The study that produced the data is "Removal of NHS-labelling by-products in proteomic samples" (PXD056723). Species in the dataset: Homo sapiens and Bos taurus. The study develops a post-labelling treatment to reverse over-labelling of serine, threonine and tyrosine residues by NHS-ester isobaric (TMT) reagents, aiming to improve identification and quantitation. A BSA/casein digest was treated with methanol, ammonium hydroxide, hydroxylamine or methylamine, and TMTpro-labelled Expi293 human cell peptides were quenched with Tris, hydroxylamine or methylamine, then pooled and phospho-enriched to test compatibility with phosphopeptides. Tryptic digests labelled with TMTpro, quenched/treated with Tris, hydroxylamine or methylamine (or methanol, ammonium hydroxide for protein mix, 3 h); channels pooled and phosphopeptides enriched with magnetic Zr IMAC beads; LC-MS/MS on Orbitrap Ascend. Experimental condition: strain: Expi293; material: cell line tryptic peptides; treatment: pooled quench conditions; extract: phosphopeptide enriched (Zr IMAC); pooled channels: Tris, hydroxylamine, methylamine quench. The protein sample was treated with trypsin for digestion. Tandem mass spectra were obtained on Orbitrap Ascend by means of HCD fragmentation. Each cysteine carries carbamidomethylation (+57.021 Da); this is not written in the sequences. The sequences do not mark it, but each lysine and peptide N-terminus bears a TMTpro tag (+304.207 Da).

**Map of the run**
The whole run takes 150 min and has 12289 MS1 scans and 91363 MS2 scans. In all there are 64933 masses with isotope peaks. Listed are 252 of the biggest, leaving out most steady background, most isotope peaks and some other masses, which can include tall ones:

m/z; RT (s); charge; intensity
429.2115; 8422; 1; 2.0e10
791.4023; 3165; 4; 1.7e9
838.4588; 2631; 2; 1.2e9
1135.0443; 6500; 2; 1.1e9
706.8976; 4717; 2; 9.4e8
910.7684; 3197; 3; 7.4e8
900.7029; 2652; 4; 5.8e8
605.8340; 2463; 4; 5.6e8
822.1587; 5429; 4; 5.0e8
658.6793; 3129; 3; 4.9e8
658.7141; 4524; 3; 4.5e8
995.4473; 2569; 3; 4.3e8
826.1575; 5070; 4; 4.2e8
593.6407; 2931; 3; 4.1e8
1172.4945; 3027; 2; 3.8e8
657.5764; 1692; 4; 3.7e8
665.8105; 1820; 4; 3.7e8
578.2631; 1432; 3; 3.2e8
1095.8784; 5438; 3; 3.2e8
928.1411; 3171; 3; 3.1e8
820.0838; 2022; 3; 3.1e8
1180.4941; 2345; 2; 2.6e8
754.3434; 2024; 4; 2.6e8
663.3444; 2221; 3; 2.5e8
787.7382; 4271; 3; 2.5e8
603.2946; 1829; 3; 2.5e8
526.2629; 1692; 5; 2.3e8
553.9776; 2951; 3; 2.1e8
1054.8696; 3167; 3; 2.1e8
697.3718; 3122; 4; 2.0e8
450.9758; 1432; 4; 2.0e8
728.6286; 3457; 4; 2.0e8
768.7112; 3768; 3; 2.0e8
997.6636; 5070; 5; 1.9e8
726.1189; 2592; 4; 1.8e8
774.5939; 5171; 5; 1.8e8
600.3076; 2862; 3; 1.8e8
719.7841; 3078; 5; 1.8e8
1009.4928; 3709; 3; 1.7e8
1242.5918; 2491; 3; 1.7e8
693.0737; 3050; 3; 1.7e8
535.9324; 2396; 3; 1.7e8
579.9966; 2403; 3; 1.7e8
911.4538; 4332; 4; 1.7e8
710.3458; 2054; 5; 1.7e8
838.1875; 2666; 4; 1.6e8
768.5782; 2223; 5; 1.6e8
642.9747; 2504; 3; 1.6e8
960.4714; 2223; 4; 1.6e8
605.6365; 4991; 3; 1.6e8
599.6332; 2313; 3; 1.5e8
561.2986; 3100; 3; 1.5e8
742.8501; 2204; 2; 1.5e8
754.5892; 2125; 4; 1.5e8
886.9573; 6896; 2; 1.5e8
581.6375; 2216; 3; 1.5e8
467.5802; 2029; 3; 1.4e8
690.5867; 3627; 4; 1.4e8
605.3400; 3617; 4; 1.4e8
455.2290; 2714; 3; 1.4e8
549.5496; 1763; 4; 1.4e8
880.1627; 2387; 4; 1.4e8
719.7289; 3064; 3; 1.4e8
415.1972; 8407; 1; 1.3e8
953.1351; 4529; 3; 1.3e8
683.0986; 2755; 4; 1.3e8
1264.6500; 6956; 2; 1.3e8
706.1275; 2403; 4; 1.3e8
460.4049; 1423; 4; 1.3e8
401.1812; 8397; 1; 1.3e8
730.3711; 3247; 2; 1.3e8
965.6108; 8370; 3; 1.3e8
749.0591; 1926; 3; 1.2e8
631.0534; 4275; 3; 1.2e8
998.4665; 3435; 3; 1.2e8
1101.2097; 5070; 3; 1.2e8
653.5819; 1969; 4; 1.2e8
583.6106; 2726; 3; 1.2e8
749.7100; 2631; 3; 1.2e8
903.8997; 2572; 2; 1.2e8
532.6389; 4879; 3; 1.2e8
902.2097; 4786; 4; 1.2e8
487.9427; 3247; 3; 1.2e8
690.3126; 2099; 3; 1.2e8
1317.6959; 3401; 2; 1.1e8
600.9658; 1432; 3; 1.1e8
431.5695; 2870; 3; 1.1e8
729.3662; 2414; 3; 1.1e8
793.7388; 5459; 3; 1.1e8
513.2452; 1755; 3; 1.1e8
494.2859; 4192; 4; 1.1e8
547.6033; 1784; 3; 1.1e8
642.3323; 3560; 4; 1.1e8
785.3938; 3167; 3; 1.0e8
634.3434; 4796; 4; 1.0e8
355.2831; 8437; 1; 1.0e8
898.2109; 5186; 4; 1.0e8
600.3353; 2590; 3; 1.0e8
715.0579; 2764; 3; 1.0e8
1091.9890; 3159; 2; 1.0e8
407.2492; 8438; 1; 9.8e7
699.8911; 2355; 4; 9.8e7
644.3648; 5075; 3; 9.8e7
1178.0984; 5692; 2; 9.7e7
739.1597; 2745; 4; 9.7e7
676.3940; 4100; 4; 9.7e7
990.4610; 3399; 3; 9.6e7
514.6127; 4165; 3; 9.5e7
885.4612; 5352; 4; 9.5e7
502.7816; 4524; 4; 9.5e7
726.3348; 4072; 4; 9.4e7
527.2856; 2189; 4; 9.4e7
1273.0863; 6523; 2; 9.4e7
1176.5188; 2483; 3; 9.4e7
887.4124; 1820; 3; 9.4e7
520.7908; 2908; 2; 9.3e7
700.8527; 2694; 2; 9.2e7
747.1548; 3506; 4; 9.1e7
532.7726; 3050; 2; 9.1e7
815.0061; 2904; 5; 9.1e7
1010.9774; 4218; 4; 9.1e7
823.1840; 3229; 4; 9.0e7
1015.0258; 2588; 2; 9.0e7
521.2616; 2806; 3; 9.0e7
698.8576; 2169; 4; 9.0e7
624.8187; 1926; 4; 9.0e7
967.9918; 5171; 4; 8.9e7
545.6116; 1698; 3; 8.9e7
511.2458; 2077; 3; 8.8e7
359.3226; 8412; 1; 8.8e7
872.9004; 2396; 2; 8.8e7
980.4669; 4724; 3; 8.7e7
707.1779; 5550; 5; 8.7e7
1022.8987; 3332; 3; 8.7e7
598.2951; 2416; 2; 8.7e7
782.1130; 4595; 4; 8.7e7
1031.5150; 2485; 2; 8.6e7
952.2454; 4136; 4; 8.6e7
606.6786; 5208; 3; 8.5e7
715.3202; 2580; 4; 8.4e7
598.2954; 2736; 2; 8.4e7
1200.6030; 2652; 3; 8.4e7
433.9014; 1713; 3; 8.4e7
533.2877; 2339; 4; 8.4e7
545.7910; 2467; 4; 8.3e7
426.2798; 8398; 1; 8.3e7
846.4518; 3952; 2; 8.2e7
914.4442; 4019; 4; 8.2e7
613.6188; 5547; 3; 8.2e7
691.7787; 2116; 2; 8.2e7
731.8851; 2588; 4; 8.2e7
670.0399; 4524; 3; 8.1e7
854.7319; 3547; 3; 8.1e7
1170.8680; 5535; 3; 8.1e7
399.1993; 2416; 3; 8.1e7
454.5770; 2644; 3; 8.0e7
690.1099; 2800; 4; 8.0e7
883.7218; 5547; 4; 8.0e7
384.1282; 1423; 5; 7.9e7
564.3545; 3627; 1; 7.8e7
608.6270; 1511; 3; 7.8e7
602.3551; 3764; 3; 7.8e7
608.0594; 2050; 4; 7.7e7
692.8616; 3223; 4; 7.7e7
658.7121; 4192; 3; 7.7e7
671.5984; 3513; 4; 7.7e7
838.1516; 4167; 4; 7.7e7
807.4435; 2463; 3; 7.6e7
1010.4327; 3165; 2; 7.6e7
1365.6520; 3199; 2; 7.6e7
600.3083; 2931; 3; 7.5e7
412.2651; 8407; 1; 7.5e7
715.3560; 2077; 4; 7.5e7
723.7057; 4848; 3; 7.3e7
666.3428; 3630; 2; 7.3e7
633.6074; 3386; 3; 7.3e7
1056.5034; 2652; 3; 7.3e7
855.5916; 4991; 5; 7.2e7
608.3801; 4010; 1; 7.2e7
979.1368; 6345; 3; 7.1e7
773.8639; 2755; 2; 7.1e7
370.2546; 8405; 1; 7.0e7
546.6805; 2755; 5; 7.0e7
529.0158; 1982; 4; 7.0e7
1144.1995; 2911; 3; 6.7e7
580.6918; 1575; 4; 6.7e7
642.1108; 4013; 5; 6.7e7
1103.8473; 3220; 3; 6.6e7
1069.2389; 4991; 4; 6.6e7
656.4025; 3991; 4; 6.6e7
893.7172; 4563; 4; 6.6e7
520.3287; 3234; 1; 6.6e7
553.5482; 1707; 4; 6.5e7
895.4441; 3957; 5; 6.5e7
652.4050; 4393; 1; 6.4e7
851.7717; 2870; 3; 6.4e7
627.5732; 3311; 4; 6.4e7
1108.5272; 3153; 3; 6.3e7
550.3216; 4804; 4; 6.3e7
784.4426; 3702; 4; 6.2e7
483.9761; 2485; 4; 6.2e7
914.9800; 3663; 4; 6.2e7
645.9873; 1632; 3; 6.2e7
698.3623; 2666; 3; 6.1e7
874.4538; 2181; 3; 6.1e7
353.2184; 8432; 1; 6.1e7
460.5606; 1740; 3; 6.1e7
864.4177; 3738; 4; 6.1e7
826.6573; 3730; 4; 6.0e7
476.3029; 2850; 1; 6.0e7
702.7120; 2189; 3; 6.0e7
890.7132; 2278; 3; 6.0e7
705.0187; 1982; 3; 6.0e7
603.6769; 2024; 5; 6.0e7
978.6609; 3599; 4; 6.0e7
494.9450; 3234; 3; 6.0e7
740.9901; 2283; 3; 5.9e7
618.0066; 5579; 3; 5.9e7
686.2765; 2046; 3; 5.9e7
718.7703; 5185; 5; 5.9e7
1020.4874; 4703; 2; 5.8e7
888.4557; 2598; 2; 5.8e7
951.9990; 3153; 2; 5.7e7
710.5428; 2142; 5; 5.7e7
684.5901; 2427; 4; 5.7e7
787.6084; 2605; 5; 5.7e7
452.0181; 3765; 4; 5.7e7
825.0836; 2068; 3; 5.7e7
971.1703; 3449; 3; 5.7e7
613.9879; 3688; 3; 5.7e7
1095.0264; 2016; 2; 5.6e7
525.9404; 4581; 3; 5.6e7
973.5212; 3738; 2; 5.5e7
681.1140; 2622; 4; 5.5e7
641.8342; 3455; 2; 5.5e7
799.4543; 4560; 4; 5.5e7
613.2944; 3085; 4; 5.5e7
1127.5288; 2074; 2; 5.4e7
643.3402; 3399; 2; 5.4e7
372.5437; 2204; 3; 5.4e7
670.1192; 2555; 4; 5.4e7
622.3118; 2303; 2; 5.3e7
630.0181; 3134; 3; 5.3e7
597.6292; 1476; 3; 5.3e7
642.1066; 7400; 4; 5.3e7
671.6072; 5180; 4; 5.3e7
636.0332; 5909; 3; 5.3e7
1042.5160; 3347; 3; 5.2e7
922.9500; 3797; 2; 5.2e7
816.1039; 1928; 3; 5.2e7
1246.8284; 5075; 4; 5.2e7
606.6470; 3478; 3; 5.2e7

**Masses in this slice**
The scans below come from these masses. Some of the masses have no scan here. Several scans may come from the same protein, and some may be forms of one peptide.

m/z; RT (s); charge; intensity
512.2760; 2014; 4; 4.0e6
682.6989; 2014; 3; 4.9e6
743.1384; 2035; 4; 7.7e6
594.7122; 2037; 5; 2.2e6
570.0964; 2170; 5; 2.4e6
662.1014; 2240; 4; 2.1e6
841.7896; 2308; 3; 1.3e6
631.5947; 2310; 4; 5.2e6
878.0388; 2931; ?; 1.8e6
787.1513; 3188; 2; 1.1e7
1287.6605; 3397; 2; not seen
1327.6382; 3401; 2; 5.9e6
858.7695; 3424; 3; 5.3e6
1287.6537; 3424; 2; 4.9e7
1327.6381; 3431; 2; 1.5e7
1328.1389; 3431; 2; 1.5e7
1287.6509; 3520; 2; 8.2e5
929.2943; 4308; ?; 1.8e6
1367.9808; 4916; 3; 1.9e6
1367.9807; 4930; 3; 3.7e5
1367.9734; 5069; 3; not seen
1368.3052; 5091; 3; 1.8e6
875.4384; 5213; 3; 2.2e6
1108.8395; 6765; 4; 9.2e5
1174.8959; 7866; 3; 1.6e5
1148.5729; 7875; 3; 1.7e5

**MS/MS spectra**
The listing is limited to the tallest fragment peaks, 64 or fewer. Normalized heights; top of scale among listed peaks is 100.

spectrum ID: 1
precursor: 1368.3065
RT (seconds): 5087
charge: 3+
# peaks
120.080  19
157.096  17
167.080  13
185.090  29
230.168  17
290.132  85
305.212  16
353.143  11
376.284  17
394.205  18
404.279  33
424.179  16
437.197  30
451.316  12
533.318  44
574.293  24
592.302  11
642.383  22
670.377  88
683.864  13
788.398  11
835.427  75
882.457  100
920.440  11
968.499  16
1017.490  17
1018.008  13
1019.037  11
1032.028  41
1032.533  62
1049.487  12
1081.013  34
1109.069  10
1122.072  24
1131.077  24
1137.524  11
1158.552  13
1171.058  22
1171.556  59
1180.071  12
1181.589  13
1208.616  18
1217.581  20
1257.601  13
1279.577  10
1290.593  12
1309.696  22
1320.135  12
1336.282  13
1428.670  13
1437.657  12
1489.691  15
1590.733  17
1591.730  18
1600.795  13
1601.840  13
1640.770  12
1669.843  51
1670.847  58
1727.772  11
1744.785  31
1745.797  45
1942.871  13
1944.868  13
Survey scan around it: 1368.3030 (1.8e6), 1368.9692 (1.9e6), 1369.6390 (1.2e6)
Assigned peaks: 290.132 -> y3+ +PSS, 437.197 -> y4+ +F, 1744.785 -> y17+, 1942.871 -> y19+ +PT, 404.279 -> b1+ +V, 533.318 -> b2+ +E, 670.377 -> b3+ +H, 882.457 -> b5+ +PN[Deamidated], 1081.013 -> b18++, 1180.071 -> b20++ +PT, 1727.772 -> y17-NH3+, 1428.670 -> b11-H2O+, 1669.843 -> b14-H3PO4+, 835.427 -> b14-H3PO4++, 1032.028 -> b18-H3PO4++, 1131.077 -> b20-H3PO4++, 1171.058 -> b20-H2O++, 1171.556 -> b20-NH3++, 1745.797 -> b31-H2O++, 376.284 -> a1+, 642.383 -> a3+, 157.096 -> internal GV, 167.080 -> internal SP-H2O, 185.090 -> internal SP, 394.205 -> internal PPAQ, 424.179 -> internal PPDN, 592.302 -> internal PPAQPT, 120.080 -> F immonium, 305.212 -> tag ion, 1032.533 -> b18-H3PO4++ isotope, 1670.847 -> b14-H3PO4+ isotope
Candidate sequences:
#1 VEHPN[Deamidated]GT[Phospho]GVLGPHSPPAQPTPGPPDNTLQETGTFPSS (confidence 90%)

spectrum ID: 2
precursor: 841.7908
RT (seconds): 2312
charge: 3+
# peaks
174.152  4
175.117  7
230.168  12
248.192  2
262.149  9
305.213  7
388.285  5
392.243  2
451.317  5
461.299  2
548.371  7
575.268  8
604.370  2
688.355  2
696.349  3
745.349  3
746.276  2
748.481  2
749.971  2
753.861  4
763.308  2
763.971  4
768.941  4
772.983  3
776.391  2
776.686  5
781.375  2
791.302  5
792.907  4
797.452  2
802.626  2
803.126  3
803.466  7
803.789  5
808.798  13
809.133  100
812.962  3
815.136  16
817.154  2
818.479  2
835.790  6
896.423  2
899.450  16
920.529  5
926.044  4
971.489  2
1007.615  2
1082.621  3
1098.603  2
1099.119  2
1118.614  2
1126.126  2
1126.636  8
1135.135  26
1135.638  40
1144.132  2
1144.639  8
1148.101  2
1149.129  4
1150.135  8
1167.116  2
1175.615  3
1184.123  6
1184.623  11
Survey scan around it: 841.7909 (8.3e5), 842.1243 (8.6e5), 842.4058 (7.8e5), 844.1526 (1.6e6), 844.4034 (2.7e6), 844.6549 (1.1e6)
Assigned peaks: 175.117 -> y1+ +R, 262.149 -> y2+ +S, 575.268 -> y5+ +PSE, 688.355 -> y6+ +L, 899.450 -> y8+ +PN, 926.044 -> y11++ +KSK, 392.243 -> b1+ +S, 812.962 -> b6++, 1007.615 -> b4-H3PO4+, 763.971 -> b6-H3PO4++, 1082.621 -> b12-H3PO4++, 1126.126 -> b13-H3PO4++, 809.133 -> prec-H3PO4+++, 835.790 -> prec-H2O+++, 305.213 -> tag ion
Candidate sequences:
#1 SNS[Phospho]KSKPNLPSESR (confidence 85%)
#2 SNSKS[Phospho]KPNLPSESR (confidence 10%)
The peaks do not settle the modification site.

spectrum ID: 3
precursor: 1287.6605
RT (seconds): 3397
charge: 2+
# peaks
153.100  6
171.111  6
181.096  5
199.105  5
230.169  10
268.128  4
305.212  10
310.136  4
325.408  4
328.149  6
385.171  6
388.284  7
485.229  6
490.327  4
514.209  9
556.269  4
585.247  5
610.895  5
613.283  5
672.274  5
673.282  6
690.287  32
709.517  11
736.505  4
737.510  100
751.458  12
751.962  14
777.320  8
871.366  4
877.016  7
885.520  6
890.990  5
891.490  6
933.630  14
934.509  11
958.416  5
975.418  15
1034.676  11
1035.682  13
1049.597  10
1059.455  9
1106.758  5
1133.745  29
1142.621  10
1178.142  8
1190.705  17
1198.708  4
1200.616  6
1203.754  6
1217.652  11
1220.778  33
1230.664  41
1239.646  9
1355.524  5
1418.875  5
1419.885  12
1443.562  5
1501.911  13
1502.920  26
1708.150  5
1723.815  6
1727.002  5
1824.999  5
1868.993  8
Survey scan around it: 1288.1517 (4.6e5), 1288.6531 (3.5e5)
Assigned peaks: 690.287 -> y7+, 777.320 -> y8+ +S, 975.418 -> y10+ +PT, 737.510 -> b1+ +K, 933.630 -> b3+ +PV, 1034.676 -> b4+ +T, 1133.745 -> b5+ +V, 1220.778 -> b6+ +S, 1418.875 -> b8+ +PT, 672.274 -> y7-H2O+, 1203.754 -> b6-NH3+, 1501.911 -> b9-H3PO4+, 751.458 -> b9-H3PO4++, 890.990 -> b11-NH3++, 709.517 -> a1+, 171.111 -> internal PT-CO, 181.096 -> internal PT-H2O, 199.105 -> internal PT, 310.136 -> internal PTE-H2O, 328.149 -> internal PTE, 385.171 -> internal PTEG, 514.209 -> internal PTEGE, 585.247 -> internal PTEGEA, 305.212 -> tag ion, 751.962 -> b9-H3PO4++ isotope, 891.490 -> b11-NH3++ isotope, 1035.682 -> b4+ isotope
Candidate sequences:
#1 KPVTVSPTT[Phospho]PTSPTEGEAS (confidence 98%)

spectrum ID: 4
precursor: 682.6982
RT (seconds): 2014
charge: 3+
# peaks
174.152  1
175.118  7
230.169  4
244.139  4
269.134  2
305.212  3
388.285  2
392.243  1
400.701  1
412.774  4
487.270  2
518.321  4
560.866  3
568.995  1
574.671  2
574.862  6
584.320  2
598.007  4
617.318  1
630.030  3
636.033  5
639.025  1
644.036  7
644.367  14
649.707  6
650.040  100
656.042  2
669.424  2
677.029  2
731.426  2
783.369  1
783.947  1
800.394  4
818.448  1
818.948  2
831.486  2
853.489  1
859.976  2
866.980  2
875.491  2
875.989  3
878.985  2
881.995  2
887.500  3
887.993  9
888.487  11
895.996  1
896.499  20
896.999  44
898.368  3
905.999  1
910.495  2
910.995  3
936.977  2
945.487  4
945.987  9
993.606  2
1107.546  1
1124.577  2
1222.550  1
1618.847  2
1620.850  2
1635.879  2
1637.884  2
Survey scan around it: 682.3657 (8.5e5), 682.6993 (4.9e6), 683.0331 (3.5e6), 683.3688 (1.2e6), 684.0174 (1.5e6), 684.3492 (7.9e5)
Assigned peaks: 175.118 -> y1+ +R, 898.368 -> y7+, 1222.550 -> y10+ +PNL, 392.243 -> b1+ +S, 412.774 -> b2++ +K, 518.321 -> b4++ +PN, 574.862 -> b5++ +L, 731.426 -> b8++ +PSE, 244.139 -> y2-H3PO4+, 487.270 -> y4-H3PO4+, 800.394 -> y7-H3PO4+, 400.701 -> y7-H3PO4++, 1124.577 -> y10-H3PO4+, 887.500 -> b11-H3PO4++, 650.040 -> prec-H3PO4+++, 677.029 -> prec-NH3+++, 305.212 -> tag ion
Candidate sequences:
#1 SKPNLPSESRS[Phospho]R (confidence 80%)
#2 SKPNLPSES[Phospho]RSR (confidence 15%)
The peaks do not settle the modification site.

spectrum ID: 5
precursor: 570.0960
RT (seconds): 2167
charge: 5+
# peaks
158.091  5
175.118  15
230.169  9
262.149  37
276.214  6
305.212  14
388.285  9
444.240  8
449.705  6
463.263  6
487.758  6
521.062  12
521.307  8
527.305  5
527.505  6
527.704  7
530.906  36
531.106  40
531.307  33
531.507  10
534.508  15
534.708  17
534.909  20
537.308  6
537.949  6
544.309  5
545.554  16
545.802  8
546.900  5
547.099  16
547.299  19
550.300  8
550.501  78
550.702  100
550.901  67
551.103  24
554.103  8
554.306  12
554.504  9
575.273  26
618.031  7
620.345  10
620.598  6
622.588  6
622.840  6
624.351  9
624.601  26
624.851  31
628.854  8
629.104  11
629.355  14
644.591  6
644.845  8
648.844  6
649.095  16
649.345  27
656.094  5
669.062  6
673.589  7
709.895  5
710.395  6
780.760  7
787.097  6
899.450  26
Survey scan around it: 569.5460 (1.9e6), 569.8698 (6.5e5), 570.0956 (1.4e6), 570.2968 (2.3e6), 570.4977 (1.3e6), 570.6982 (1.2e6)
Assigned peaks: 175.118 -> y1+ +R, 262.149 -> y2+ +S, 575.273 -> y5+ +PSE, 899.450 -> y8+ +PNL, 709.895 -> y10++ +SK, 158.091 -> y1-NH3+, 449.705 -> b5-H3PO4++, 550.501 -> prec-H3PO4^5, 305.212 -> tag ion, 550.702 -> prec-H3PO4^5 isotope, 550.901 -> prec-H3PO4^5 2nd isotope, 551.103 -> prec-H3PO4^5 3rd isotope, 710.395 -> y10++ isotope
Candidate sequences:
#1 SRS[Phospho]NS[Phospho]KSKPNLPSESR (confidence 35%)
#2 S[Phospho]RSNS[Phospho]KSKPNLPSESR (confidence 30%)
#3 S[Phospho]RS[Phospho]NSKSKPNLPSESR (confidence 20%)
The peaks do not settle the modification site.

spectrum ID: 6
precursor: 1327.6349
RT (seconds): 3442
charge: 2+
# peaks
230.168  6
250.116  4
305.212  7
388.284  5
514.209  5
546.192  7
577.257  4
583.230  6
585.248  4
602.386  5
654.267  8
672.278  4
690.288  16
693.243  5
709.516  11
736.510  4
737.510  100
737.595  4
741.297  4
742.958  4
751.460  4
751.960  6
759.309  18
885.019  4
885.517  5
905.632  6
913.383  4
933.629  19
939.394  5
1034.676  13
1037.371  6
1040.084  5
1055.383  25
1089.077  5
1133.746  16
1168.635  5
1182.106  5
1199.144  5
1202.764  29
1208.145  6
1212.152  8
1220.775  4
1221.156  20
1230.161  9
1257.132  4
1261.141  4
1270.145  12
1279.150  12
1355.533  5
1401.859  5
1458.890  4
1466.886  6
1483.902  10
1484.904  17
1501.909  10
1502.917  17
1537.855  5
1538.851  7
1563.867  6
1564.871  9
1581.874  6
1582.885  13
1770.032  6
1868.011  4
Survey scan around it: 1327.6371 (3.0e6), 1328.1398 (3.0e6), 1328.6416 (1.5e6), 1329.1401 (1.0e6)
Assigned peaks: 690.288 -> y7+, 1055.383 -> y10+ +PTS[Phospho], 737.510 -> b1+ +K, 933.629 -> b3+ +PV, 1034.676 -> b4+ +T, 1133.746 -> b5+ +V, 1220.775 -> b6+ +S, 672.278 -> y7-H2O+, 759.309 -> y8-H3PO4+, 1037.371 -> y10-H2O+, 1202.764 -> b6-H2O+, 1401.859 -> b8-NH3+, 1501.909 -> b9-H3PO4+, 1581.874 -> b9-H2O+, 751.460 -> b9-H3PO4++, 709.516 -> a1+, 905.632 -> a3+, 514.209 -> internal PTEGE, 585.248 -> internal PTEGEA, 693.243 -> internal PTS[Phospho]PTE, 305.212 -> tag ion, 751.960 -> b9-H3PO4++ isotope, 1502.917 -> b9-H3PO4+ isotope
Candidate sequences:
#1 KPVTVSPTT[Phospho]PTS[Phospho]PTEGEAS (confidence 40%)
#2 KPVTVS[Phospho]PTTPTS[Phospho]PTEGEAS (confidence 30%)
#3 KPVTVSPT[Phospho]TPTS[Phospho]PTEGEAS (confidence 15%)
The peaks do not settle the modification site.

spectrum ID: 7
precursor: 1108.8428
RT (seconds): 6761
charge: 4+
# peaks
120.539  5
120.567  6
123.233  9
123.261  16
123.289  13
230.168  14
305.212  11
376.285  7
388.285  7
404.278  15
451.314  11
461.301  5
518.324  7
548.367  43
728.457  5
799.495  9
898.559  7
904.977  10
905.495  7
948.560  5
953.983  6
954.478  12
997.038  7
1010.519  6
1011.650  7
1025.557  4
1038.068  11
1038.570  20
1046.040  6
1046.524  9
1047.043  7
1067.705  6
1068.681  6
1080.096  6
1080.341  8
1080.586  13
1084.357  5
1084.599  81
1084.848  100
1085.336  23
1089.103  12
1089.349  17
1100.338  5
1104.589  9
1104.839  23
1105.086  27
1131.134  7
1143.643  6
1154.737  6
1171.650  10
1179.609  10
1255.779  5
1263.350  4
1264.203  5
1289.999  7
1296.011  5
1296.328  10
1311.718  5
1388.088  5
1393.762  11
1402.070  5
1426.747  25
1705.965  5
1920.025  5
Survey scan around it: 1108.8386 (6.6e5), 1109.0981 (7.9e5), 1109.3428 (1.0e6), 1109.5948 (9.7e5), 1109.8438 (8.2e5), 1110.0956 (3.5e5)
Assigned peaks: 451.314 -> y1+ +K, 548.367 -> y2+ +P, 1067.705 -> y4+ +SK, 1154.737 -> y5+ +S, 1255.779 -> y6+ +T, 1038.068 -> y15++, 1171.650 -> y18++ +GPL, 404.278 -> b1+ +V, 461.301 -> b2+ +G, 518.324 -> b3+ +G, 728.457 -> b5+ +PL, 799.495 -> b6+ +A, 898.559 -> b7+ +V, 1011.650 -> b8+ +L, 1068.681 -> b9+ +G, 953.983 -> b16++, 1010.519 -> b17++ +L, 1046.040 -> b18++ +A, 1179.609 -> b21++ +GPL, 904.977 -> b16-H3PO4++, 997.038 -> b18-H3PO4++, 1025.557 -> b19-H3PO4++, 376.285 -> a1+, 1084.357 -> prec-H3PO4++++, 1104.589 -> prec-NH3++++, 305.212 -> tag ion, 954.478 -> b16++ isotope, 1038.570 -> y15++ isotope, 1104.839 -> prec-NH3++++ isotope, 1105.086 -> prec-NH3++++ 2nd isotope
Candidate sequences:
#1 VGGPLAVLGPS[Phospho]RSSEDLAGPLPSSVSSSSTTSSKPK (confidence 35%)
#2 VGGPLAVLGPSRSS[Phospho]EDLAGPLPSSVSSSSTTSSKPK (confidence 35%)
#3 VGGPLAVLGPSRS[Phospho]SEDLAGPLPSSVSSSSTTSSKPK (confidence 30%)
The peaks do not settle the modification site.

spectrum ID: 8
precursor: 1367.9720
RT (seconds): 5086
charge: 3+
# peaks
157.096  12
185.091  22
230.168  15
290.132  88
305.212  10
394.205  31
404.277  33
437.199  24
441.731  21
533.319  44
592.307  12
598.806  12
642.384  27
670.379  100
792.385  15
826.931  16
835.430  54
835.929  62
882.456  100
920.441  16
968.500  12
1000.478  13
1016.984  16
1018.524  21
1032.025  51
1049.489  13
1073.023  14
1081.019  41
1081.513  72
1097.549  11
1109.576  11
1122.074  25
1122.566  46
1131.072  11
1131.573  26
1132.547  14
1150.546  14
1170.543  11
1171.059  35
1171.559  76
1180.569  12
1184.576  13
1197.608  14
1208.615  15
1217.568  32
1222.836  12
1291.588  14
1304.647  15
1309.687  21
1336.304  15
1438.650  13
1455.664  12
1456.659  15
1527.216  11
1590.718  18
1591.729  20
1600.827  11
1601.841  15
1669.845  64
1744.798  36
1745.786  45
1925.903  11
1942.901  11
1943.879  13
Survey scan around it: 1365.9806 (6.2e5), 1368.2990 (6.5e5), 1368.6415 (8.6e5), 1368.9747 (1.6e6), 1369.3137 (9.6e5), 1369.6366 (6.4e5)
Assigned peaks: 290.132 -> y3+ +PSS, 437.199 -> y4+ +F, 1590.718 -> y15+, 1744.798 -> y17+ +PG, 1942.901 -> y19+ +PT, 404.277 -> b1+ +V, 533.319 -> b2+ +E, 670.379 -> b3+ +H, 1171.059 -> b20-NH3++, 642.384 -> a3+, 394.205 -> internal PPAQ, 592.307 -> internal PPAQPT, 305.212 -> tag ion, 1171.559 -> b20-NH3++ isotope, 1591.729 -> y15+ isotope
Candidate sequences:
#1 VEHPNGTGVLGPHS[Phospho]PPAQPTPGPPDNTLQETGTFPSS (confidence 30%)
#2 VEHPNGTGVLGPHSPPAQPT[Phospho]PGPPDNTLQETGTFPSS (confidence 25%)
The peaks do not settle the modification site.

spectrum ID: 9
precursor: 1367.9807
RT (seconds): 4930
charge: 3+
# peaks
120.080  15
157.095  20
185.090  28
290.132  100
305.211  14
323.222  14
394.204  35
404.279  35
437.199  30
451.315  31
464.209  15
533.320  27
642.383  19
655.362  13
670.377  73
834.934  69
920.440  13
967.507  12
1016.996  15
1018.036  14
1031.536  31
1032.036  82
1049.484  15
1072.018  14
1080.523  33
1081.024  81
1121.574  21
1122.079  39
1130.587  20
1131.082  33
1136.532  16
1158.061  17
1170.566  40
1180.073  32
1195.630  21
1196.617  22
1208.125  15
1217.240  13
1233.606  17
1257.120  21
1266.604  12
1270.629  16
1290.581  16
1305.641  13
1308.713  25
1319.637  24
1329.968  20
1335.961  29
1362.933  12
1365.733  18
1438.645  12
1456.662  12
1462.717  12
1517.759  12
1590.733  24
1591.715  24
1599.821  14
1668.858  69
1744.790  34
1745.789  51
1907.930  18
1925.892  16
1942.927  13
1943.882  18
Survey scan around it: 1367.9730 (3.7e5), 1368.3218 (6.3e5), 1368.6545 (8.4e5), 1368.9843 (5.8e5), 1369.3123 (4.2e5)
Relative to scan 1, the neutral mass is about 0.98 Da lighter. Shared peaks include that scan's b1+, b2+, b3+, y3+, y4+ and y17+. Moved by the same mass, divided by the ion's charge: scan 1's b18++ to 1080.523.
Assigned peaks: 290.132 -> y3+ +PSS, 437.199 -> y4+ +F, 1744.790 -> y17+, 404.279 -> b1+ +V, 533.320 -> b2+ +E, 670.377 -> b3+ +H, 1195.630 -> b9+, 1308.713 -> b10+ +L, 1365.733 -> b11+ +G, 1080.523 -> b18++, 1668.858 -> b14-H3PO4+, 834.934 -> b14-H3PO4++, 1942.927 -> b16-H2O+, 967.507 -> b17-H3PO4++, 1031.536 -> b18-H3PO4++, 1072.018 -> b18-NH3++, 1130.587 -> b20-H3PO4++, 1170.566 -> b20-H2O++, 642.383 -> a3+, 157.095 -> internal GV, 185.090 -> internal PS, 394.204 -> internal PPAQ, 464.209 -> internal PGPPD, 120.080 -> F immonium, 305.211 -> tag ion, 1081.024 -> b18++ isotope, 1131.082 -> b20-H3PO4++ isotope, 1745.789 -> y17+ isotope
Candidate sequences:
#1 VEHPNGTGVLGPHS[Phospho]PPAQPTPGPPDNTLQETGTFPSS (confidence 90%)

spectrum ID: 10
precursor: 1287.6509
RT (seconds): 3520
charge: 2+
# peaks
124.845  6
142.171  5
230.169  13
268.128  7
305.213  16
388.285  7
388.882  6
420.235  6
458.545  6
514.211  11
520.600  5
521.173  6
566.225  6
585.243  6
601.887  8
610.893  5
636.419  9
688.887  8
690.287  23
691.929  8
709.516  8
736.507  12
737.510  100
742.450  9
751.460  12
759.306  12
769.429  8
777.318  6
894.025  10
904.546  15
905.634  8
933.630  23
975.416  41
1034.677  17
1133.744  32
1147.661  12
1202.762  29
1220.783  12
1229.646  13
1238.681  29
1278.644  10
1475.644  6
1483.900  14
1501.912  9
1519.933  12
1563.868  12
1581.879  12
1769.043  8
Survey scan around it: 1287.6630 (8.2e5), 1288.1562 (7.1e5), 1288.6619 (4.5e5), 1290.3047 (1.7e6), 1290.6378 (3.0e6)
Assigned peaks: 690.287 -> y7+, 777.318 -> y8+ +S, 975.416 -> y10+ +PT, 737.510 -> b1+ +K, 933.630 -> b3+ +PV, 1034.677 -> b4+ +T, 1133.744 -> b5+ +V, 1220.783 -> b6+ +S, 759.306 -> y8-H2O+, 1202.762 -> b6-H2O+, 1501.912 -> b9-H3PO4+, 1581.879 -> b9-H2O+, 751.460 -> b9-H3PO4++, 894.025 -> b12-H3PO4++, 709.516 -> a1+, 905.634 -> a3+, 1278.644 -> prec-H2O++, 514.211 -> internal PTEGE, 585.243 -> internal PTEGEA, 305.213 -> tag ion
Candidate sequences:
#1 KPVTVSPTT[Phospho]PTSPTEGEAS (confidence 35%)
#2 KPVTVS[Phospho]PTTPTSPTEGEAS (confidence 25%)
#3 KPVTVSPT[Phospho]TPTSPTEGEAS (confidence 25%)
The peaks do not settle the modification site.

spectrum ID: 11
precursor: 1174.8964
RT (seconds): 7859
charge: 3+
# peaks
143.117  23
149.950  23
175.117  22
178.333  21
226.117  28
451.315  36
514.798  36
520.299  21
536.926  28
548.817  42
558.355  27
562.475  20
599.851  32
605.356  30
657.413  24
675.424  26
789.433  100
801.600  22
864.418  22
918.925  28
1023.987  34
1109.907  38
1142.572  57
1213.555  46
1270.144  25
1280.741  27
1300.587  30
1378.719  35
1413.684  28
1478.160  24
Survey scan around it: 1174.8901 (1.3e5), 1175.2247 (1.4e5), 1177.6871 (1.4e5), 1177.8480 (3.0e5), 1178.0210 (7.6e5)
Assigned peaks: 175.117 -> y1+ +R, 864.418 -> y7+, 1213.555 -> y10+ +PHD, 1300.587 -> y11+ +S, 520.299 -> b3+ +ASG, 1378.719 -> b11+, 918.925 -> y17-H3PO4++, 1023.987 -> y19-H3PO4++, 789.433 -> b6-H3PO4+, 1280.741 -> b11-H3PO4+, 226.117 -> internal PGA
Candidate sequences:
#1 ASGSLS[Phospho]PPILAPLS[Phospho]PGAEISPHDLSLESCR (confidence 80%)
#2 ASGS[Phospho]LSPPILAPLS[Phospho]PGAEISPHDLSLESCR (confidence 5%)
The peaks do not settle the modification site.

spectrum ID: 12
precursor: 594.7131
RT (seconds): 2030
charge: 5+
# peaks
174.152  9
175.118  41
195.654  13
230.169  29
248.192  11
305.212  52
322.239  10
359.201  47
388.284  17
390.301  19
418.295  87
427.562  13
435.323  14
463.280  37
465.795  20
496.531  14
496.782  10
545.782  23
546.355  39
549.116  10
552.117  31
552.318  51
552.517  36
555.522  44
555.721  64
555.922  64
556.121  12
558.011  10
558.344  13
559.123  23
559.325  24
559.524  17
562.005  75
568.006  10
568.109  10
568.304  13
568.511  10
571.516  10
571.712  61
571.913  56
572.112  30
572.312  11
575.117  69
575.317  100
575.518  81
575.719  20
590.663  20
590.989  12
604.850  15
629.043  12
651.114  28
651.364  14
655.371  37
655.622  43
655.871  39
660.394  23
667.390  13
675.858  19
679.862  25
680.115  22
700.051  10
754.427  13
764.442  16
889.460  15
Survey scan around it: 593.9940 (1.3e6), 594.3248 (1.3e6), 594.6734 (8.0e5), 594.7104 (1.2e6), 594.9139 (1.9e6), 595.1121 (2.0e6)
Assigned peaks: 175.118 -> y1+ +R, 359.201 -> y3+ +PS, 418.295 -> b1+ +I, 546.355 -> b2+ +Q, 660.394 -> b3+ +N, 889.460 -> b5+ +ND, 390.301 -> a1+, 575.117 -> prec-H3PO4^5, 305.212 -> tag ion, 575.317 -> prec-H3PO4^5 isotope, 575.518 -> prec-H3PO4^5 2nd isotope, 575.719 -> prec-H3PO4^5 3rd isotope
Candidate sequences:
#1 IQNNDNVGKPKS[Phospho]RS[Phospho]PSR (confidence 85%)

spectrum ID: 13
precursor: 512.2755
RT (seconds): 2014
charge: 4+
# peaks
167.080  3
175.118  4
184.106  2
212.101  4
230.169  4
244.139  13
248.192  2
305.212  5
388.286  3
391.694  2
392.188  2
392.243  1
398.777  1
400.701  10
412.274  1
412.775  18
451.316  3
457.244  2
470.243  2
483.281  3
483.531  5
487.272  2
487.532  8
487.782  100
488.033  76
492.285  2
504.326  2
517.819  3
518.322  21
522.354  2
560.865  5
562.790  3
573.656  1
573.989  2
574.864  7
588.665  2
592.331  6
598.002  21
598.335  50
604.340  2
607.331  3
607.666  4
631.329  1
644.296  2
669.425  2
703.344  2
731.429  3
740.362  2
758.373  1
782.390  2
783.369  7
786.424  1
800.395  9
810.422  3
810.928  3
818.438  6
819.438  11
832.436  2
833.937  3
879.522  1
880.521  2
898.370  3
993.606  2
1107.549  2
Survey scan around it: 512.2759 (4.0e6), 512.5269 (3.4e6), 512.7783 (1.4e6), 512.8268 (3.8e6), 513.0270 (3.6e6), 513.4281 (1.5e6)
Assigned peaks: 175.118 -> y1+ +R, 898.370 -> y7+, 392.243 -> b1+ +S, 412.775 -> b2++ +K, 518.322 -> b4++ +PN, 574.864 -> b5++ +L, 731.429 -> b8++ +PSE, 244.139 -> y2-H3PO4+, 487.272 -> y4-H3PO4+, 703.344 -> y6-H3PO4+, 800.395 -> y7-H3PO4+, 400.701 -> y7-H3PO4++, 457.244 -> y8-H3PO4++, 562.790 -> y10-H3PO4++, 487.782 -> prec-H3PO4++++, 184.106 -> internal PN-CO, 212.101 -> internal PN, 305.212 -> tag ion, 488.033 -> prec-H3PO4++++ isotope
Candidate sequences:
#1 SKPNLPSESRS[Phospho]R (confidence 70%)
#2 SKPNLPSES[Phospho]RSR (confidence 30%)
The peaks do not settle the modification site.

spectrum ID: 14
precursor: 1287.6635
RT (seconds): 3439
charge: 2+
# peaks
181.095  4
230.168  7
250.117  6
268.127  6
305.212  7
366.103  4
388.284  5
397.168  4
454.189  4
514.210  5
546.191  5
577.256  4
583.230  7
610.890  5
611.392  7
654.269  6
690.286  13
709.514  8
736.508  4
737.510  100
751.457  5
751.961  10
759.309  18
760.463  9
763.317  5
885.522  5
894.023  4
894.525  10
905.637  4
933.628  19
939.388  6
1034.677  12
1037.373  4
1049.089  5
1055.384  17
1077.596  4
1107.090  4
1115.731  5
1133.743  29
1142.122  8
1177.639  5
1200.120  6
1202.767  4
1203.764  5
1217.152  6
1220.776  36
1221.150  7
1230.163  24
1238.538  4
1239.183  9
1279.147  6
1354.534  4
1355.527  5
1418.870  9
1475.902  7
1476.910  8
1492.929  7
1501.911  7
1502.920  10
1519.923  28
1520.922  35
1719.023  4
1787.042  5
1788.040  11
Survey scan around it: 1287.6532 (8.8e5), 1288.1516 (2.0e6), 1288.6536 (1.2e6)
Same precursor as scan 3. A modification may sit on another residue here, which would move the fragments between the two sites. Recurring here: that scan's b1+, b3+, b4+, b5+, b6+, b8+ and y7+.
Assigned peaks: 690.286 -> y7+, 1055.384 -> y10+ +PTS[Phospho], 1354.534 -> y13+ +PTT, 737.510 -> b1+ +K, 933.628 -> b3+ +PV, 1034.677 -> b4+ +T, 1133.743 -> b5+ +V, 1220.776 -> b6+ +S, 1418.870 -> b8+ +PT, 1519.923 -> b9+ +T, 760.463 -> b9++, 759.309 -> y8-H3PO4+, 1037.373 -> y10-H2O+, 1115.731 -> b5-H2O+, 1202.767 -> b6-H2O+, 1501.911 -> b9-H2O+, 751.457 -> b9-H2O++, 1787.042 -> b12-H3PO4+, 894.023 -> b12-H3PO4++, 709.514 -> a1+, 905.637 -> a3+, 1279.147 -> prec-NH3++, 366.103 -> internal PTS[Phospho], 514.210 -> internal PTEGE, 305.212 -> tag ion, 1203.764 -> b6-H2O+ isotope, 1355.527 -> y13+ isotope, 1502.920 -> b9-H2O+ isotope, 1520.922 -> b9+ isotope
Candidate sequences:
#1 KPVTVSPTTPTS[Phospho]PTEGEAS (confidence 95%)

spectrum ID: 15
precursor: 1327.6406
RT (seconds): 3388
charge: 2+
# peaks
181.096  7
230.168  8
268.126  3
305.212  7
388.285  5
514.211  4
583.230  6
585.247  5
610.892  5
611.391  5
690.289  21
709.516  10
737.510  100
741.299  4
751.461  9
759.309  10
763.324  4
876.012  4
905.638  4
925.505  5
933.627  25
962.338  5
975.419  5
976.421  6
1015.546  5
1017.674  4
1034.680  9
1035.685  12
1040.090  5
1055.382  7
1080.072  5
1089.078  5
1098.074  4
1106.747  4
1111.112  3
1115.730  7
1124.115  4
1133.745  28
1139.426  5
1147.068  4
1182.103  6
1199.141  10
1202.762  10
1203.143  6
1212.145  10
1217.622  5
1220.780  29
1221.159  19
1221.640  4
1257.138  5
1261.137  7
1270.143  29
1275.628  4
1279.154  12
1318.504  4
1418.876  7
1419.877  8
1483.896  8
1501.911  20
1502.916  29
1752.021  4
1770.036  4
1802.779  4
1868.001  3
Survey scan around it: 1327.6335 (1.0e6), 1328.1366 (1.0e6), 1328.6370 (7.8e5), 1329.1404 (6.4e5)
Against scan 14, this peptide measures about 79.95 Da heavier. The peaks in common include scan 14's b1+, b3+, b4+, b5+, b6+, b8+, y7+ and y10+.
Assigned peaks: 690.289 -> y7+, 1055.382 -> y10+ +PTS[Phospho], 737.510 -> b1+ +K, 933.627 -> b3+ +PV, 1034.680 -> b4+ +T, 1133.745 -> b5+ +V, 1220.780 -> b6+ +S, 1418.876 -> b8+ +PT, 759.309 -> y8-H3PO4+, 1115.730 -> b5-H2O+, 1202.762 -> b6-H2O+, 1501.911 -> b9-H3PO4+, 751.461 -> b9-H3PO4++, 709.516 -> a1+, 905.638 -> a3+, 514.211 -> internal PTEGE, 585.247 -> internal PTEGEA, 305.212 -> tag ion, 1419.877 -> b8+ isotope, 1502.916 -> b9-H3PO4+ isotope
Candidate sequences:
#1 KPVTVSPTT[Phospho]PTS[Phospho]PTEGEAS (confidence 90%)

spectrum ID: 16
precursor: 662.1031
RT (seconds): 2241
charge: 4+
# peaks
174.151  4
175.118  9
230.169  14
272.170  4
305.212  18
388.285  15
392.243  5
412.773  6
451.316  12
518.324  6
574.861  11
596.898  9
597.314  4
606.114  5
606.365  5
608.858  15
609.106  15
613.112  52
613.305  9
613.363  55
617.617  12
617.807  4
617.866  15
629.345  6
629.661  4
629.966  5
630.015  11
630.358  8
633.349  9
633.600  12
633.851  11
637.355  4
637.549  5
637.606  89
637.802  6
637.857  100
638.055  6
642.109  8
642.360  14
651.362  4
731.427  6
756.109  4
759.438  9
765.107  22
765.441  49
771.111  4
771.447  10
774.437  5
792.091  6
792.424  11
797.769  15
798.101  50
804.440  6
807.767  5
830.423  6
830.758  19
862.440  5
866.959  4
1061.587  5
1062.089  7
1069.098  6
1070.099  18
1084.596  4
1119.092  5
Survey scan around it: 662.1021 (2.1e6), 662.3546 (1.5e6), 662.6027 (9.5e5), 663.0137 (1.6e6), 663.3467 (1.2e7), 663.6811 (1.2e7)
Assigned peaks: 451.316 -> y1+ +K, 392.243 -> b1+ +S, 412.773 -> b2++ +K, 518.324 -> b4++ +PN, 574.861 -> b5++ +L, 731.427 -> b8++ +PSE, 862.440 -> y12-H3PO4++, 637.606 -> prec-H3PO4++++, 305.212 -> tag ion, 637.857 -> prec-H3PO4++++ isotope
Candidate sequences:
#1 SKPNLPSESRS[Phospho]RS[Phospho]K (confidence 30%)
#2 SKPNLPSES[Phospho]RS[Phospho]RSK (confidence 20%)
#3 SKPNLPSES[Phospho]RSRS[Phospho]K (confidence 20%)
#4 SKPNLPS[Phospho]ESRS[Phospho]RSK (confidence 5%)
The peaks do not settle the modification site.

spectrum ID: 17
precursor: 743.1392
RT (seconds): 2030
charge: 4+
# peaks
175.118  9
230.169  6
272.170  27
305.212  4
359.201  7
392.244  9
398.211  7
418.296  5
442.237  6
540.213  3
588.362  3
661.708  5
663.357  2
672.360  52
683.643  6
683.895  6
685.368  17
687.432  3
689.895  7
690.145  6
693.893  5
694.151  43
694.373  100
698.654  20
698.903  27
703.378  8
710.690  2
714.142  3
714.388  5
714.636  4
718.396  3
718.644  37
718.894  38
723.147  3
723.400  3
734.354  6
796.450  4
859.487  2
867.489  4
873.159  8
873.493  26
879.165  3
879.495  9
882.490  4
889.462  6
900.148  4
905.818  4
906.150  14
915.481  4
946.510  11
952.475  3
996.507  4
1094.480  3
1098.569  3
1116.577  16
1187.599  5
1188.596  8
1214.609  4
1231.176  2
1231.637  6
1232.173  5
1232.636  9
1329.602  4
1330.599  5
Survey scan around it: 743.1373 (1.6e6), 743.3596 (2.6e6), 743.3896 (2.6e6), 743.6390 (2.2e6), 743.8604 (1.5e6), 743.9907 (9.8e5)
Same neutral mass as scan 12, in a different charge state and at about the same time. Shared peaks include that scan's b1+, b5+, y1+ and y3+.
Assigned peaks: 175.118 -> y1+ +R, 359.201 -> y3+ +PS, 418.296 -> b1+ +I, 889.462 -> b5+, 796.450 -> b9++, 718.644 -> prec-H3PO4++++, 305.212 -> tag ion, 718.894 -> prec-H3PO4++++ isotope
Candidate sequences:
#1 IQNNDNVGKPKS[Phospho]RS[Phospho]PSR (confidence 85%)

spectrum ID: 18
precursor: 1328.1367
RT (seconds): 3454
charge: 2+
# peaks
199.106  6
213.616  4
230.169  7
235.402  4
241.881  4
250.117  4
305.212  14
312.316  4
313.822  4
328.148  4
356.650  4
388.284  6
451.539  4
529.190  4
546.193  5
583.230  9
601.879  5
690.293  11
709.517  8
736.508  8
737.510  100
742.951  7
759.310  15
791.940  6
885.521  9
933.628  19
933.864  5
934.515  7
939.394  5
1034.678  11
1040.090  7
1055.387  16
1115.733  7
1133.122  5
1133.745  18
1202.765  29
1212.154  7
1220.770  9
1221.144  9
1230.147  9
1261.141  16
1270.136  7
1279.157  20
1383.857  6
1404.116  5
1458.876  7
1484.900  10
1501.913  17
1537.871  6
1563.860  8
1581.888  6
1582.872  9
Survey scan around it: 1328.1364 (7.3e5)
Assigned peaks: 690.293 -> y7+, 1055.387 -> y10+ +PTS[Phospho], 737.510 -> b1+ +K, 933.628 -> b3+ +PV, 1034.678 -> b4+ +T, 1133.745 -> b5+ +V, 759.310 -> y8-H3PO4+, 1115.733 -> b5-H2O+, 1202.765 -> b6-H3PO4+, 1501.913 -> b9-H3PO4+, 1581.888 -> b9-H2O+, 1582.872 -> b9-NH3+, 791.940 -> b9-NH3++, 709.517 -> a1+, 199.106 -> internal PT, 328.148 -> internal PTE, 305.212 -> tag ion
Candidate sequences:
#1 KPVTVS[Phospho]PTTPTS[Phospho]PTEGEAS isolated at M+1 (confidence 55%)
#2 KPVTVSPTT[Phospho]PTS[Phospho]PTEGEAS isolated at M+1 (confidence 20%)
#3 KPVTVSPT[Phospho]TPTS[Phospho]PTEGEAS isolated at M+1 (confidence 10%)
The peaks do not settle the modification site.

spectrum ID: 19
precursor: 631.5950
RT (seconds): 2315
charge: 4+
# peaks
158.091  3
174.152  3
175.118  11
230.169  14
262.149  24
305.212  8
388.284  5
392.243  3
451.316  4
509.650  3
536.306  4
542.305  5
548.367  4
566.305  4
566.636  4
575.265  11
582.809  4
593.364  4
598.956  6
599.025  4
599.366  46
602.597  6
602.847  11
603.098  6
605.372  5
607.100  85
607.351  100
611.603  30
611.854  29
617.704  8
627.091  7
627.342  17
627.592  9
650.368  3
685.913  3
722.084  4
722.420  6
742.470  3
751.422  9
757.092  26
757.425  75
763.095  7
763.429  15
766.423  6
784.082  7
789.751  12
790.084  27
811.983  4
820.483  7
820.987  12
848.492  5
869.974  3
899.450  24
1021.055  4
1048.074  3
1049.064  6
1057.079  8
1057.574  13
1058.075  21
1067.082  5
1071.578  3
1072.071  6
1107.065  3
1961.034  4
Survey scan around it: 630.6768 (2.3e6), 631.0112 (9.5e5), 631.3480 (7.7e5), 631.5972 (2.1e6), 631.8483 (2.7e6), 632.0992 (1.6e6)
Same neutral mass as scan 2, at another charge and at about the same time. A modification may sit on another residue here, which would move the fragments between the two sites. Shared peaks include scan 2's b1+, y1+, y2+, y5+ and y8+.
Assigned peaks: 175.118 -> y1+ +R, 262.149 -> y2+ +S, 575.265 -> y5+ +PSE, 899.450 -> y8+ +PNL, 392.243 -> b1+ +S, 542.305 -> b6+++, 650.368 -> b9+++ +PNL, 1067.082 -> b11++ +PS, 158.091 -> y1-NH3+, 1058.075 -> b11-H2O++, 607.100 -> prec-H3PO4++++, 627.091 -> prec-H2O++++, 627.342 -> prec-NH3++++, 305.212 -> tag ion, 607.351 -> prec-H3PO4++++ isotope, 627.592 -> prec-NH3++++ isotope
Candidate sequences:
#1 SNSKS[Phospho]KPNLPSESR (confidence 50%)
#2 SNS[Phospho]KSKPNLPSESR (confidence 35%)
The peaks do not settle the modification site.

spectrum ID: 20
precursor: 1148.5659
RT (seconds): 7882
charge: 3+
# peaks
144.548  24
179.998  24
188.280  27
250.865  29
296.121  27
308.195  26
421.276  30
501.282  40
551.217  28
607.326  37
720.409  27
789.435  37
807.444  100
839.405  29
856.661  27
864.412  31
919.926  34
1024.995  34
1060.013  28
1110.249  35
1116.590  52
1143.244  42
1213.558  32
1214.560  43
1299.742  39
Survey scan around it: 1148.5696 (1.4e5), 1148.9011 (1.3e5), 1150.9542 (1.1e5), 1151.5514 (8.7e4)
Assigned peaks: 551.217 -> y4+, 864.412 -> y7+ +LSL, 1213.558 -> y10+ +PHD, 607.326 -> b4+, 720.409 -> b5+ +L, 807.444 -> b6+ +S, 789.435 -> b6-H2O+, 308.195 -> internal PPI, 421.276 -> internal PPIL, 1214.560 -> y10+ isotope
Candidate sequences:
#1 ASGSLSPPILAPLSPGAEIS[Phospho]PHDLSLESCR isolated at M+1 (confidence 45%)
#2 ASGSLSPPILAPLS[Phospho]PGAEISPHDLSLESCR isolated at M+1 (confidence 15%)
The peaks do not settle the modification site.

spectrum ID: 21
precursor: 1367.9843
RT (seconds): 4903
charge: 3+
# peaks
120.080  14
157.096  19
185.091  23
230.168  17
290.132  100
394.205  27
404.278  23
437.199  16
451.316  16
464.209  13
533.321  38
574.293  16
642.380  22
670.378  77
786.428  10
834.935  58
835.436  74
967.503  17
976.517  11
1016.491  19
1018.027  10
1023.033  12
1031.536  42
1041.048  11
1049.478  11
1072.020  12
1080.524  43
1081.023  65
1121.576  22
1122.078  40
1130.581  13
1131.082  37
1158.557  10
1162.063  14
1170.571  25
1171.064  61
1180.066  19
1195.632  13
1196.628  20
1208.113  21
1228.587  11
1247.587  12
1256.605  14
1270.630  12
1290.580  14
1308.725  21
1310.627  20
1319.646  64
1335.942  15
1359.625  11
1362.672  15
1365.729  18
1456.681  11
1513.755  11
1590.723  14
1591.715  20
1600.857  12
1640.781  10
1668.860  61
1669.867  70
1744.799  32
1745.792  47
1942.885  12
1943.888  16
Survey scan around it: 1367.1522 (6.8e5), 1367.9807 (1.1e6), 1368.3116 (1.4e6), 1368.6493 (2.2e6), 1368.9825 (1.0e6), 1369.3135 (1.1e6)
The same precursor as scan 9 and at about the same time. The peaks in common include that scan's b3+, b9+, b10+, b11+, b18++, y3+, y4+ and y17+.
Assigned peaks: 290.132 -> y3+ +PSS, 437.199 -> y4+ +F, 1590.723 -> y15+, 1744.799 -> y17+ +PG, 1942.885 -> y19+ +PT, 404.278 -> b1+ +V, 533.321 -> b2+ +E, 670.378 -> b3+ +H, 1195.632 -> b9+, 1308.725 -> b10+ +L, 1365.729 -> b11+ +G, 1016.491 -> b17++, 1080.524 -> b18++ +Q, 1256.605 -> b22++, 1049.478 -> y10-NH3+, 1668.860 -> b14-H3PO4+, 834.935 -> b14-H3PO4++, 967.503 -> b17-H3PO4++, 1031.536 -> b18-H3PO4++, 1072.020 -> b18-NH3++, 1130.581 -> b20-H3PO4++, 1170.571 -> b20-H2O++, 1171.064 -> b20-NH3++, 1247.587 -> b22-H2O++, 642.380 -> a3+, 157.096 -> internal GV, 185.091 -> internal PS, 394.205 -> internal PPAQ, 464.209 -> internal PGPPD, 120.080 -> F immonium, 835.436 -> b14-H3PO4++ isotope, 1081.023 -> b18++ isotope, 1591.715 -> y15+ isotope, 1669.867 -> b14-H3PO4+ isotope, 1745.792 -> y17+ isotope, 1943.888 -> y19+ isotope
Candidate sequences:
#1 VEHPNGTGVLGPHS[Phospho]PPAQPTPGPPDNTLQETGTFPSS (confidence 90%)

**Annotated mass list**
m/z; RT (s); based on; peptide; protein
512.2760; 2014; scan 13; SKPNLPSESRS[Phospho]R (site uncertain); SRSF4
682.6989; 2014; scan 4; SKPNLPSESRS[Phospho]R (site uncertain); SRSF4
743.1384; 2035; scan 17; IQNNDNVGKPKS[Phospho]RS[Phospho]PSR; SRSF4
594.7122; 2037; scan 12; IQNNDNVGKPKS[Phospho]RS[Phospho]PSR; SRSF4
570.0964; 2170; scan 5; SRS[Phospho]NS[Phospho]KSKPNLPSESR (site uncertain); SRSF4
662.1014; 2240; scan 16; SKPNLPSESRS[Phospho]RS[Phospho]K (only a guess); SRSF4, if the peptide is right
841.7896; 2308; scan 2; SNS[Phospho]KSKPNLPSESR (site uncertain); SRSF4
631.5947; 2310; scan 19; SNSKS[Phospho]KPNLPSESR (site uncertain); SRSF4
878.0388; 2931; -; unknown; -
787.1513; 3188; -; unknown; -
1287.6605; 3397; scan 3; KPVTVSPTT[Phospho]PTSPTEGEAS; DYNC1LI1
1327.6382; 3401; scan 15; KPVTVSPTT[Phospho]PTS[Phospho]PTEGEAS; DYNC1LI1
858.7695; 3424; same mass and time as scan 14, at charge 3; KPVTVSPTTPTS[Phospho]PTEGEAS; DYNC1LI1
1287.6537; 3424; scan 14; KPVTVSPTTPTS[Phospho]PTEGEAS; DYNC1LI1
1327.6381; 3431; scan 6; KPVTVSPTT[Phospho]PTS[Phospho]PTEGEAS (site uncertain); DYNC1LI1
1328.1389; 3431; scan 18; KPVTVS[Phospho]PTTPTS[Phospho]PTEGEAS isolated at M+1 (site uncertain); DYNC1LI1
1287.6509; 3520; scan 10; KPVTVSPTT[Phospho]PTSPTEGEAS (site uncertain); DYNC1LI1
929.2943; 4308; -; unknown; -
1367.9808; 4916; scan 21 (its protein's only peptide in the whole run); VEHPNGTGVLGPHS[Phospho]PPAQPTPGPPDNTLQETGTFPSS; TRMT2A (rests on one peptide)
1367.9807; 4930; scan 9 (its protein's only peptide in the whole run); VEHPNGTGVLGPHS[Phospho]PPAQPTPGPPDNTLQETGTFPSS; TRMT2A (rests on one peptide)
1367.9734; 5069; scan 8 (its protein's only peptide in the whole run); VEHPNGTGVLGPHS[Phospho]PPAQPTPGPPDNTLQETGTFPSS (only a guess); TRMT2A, if the peptide is right (rests on one peptide)
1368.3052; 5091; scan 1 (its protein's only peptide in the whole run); VEHPN[Deamidated]GT[Phospho]GVLGPHSPPAQPTPGPPDNTLQETGTFPSS; TRMT2A (rests on one peptide)
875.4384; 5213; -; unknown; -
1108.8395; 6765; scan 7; VGGPLAVLGPS[Phospho]RSSEDLAGPLPSSVSSSSTTSSKPK (site uncertain); SH2B1
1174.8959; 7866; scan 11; ASGSLS[Phospho]PPILAPLS[Phospho]PGAEISPHDLSLESCR (site uncertain); SH2B1
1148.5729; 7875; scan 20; ASGSLSPPILAPLSPGAEIS[Phospho]PHDLSLESCR isolated at M+1 (only a guess); SH2B1, if the peptide is right

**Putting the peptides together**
- Scans 2, 4, 5, 12, 13, 17 and 19: 4 peptides of Serine/arginine-rich splicing factor 4 (SRSF4, Q08170). These scans cover residues 277-293 and 444-461 of its 494 residues. Scan 16 may belong here too.
- Scans 7 and 11: 2 peptides of SH2B adapter protein 1 (SH2B1, Q9NRF2). These scans cover residues 83-148 of its 756 residues. Scan 20 may belong here too.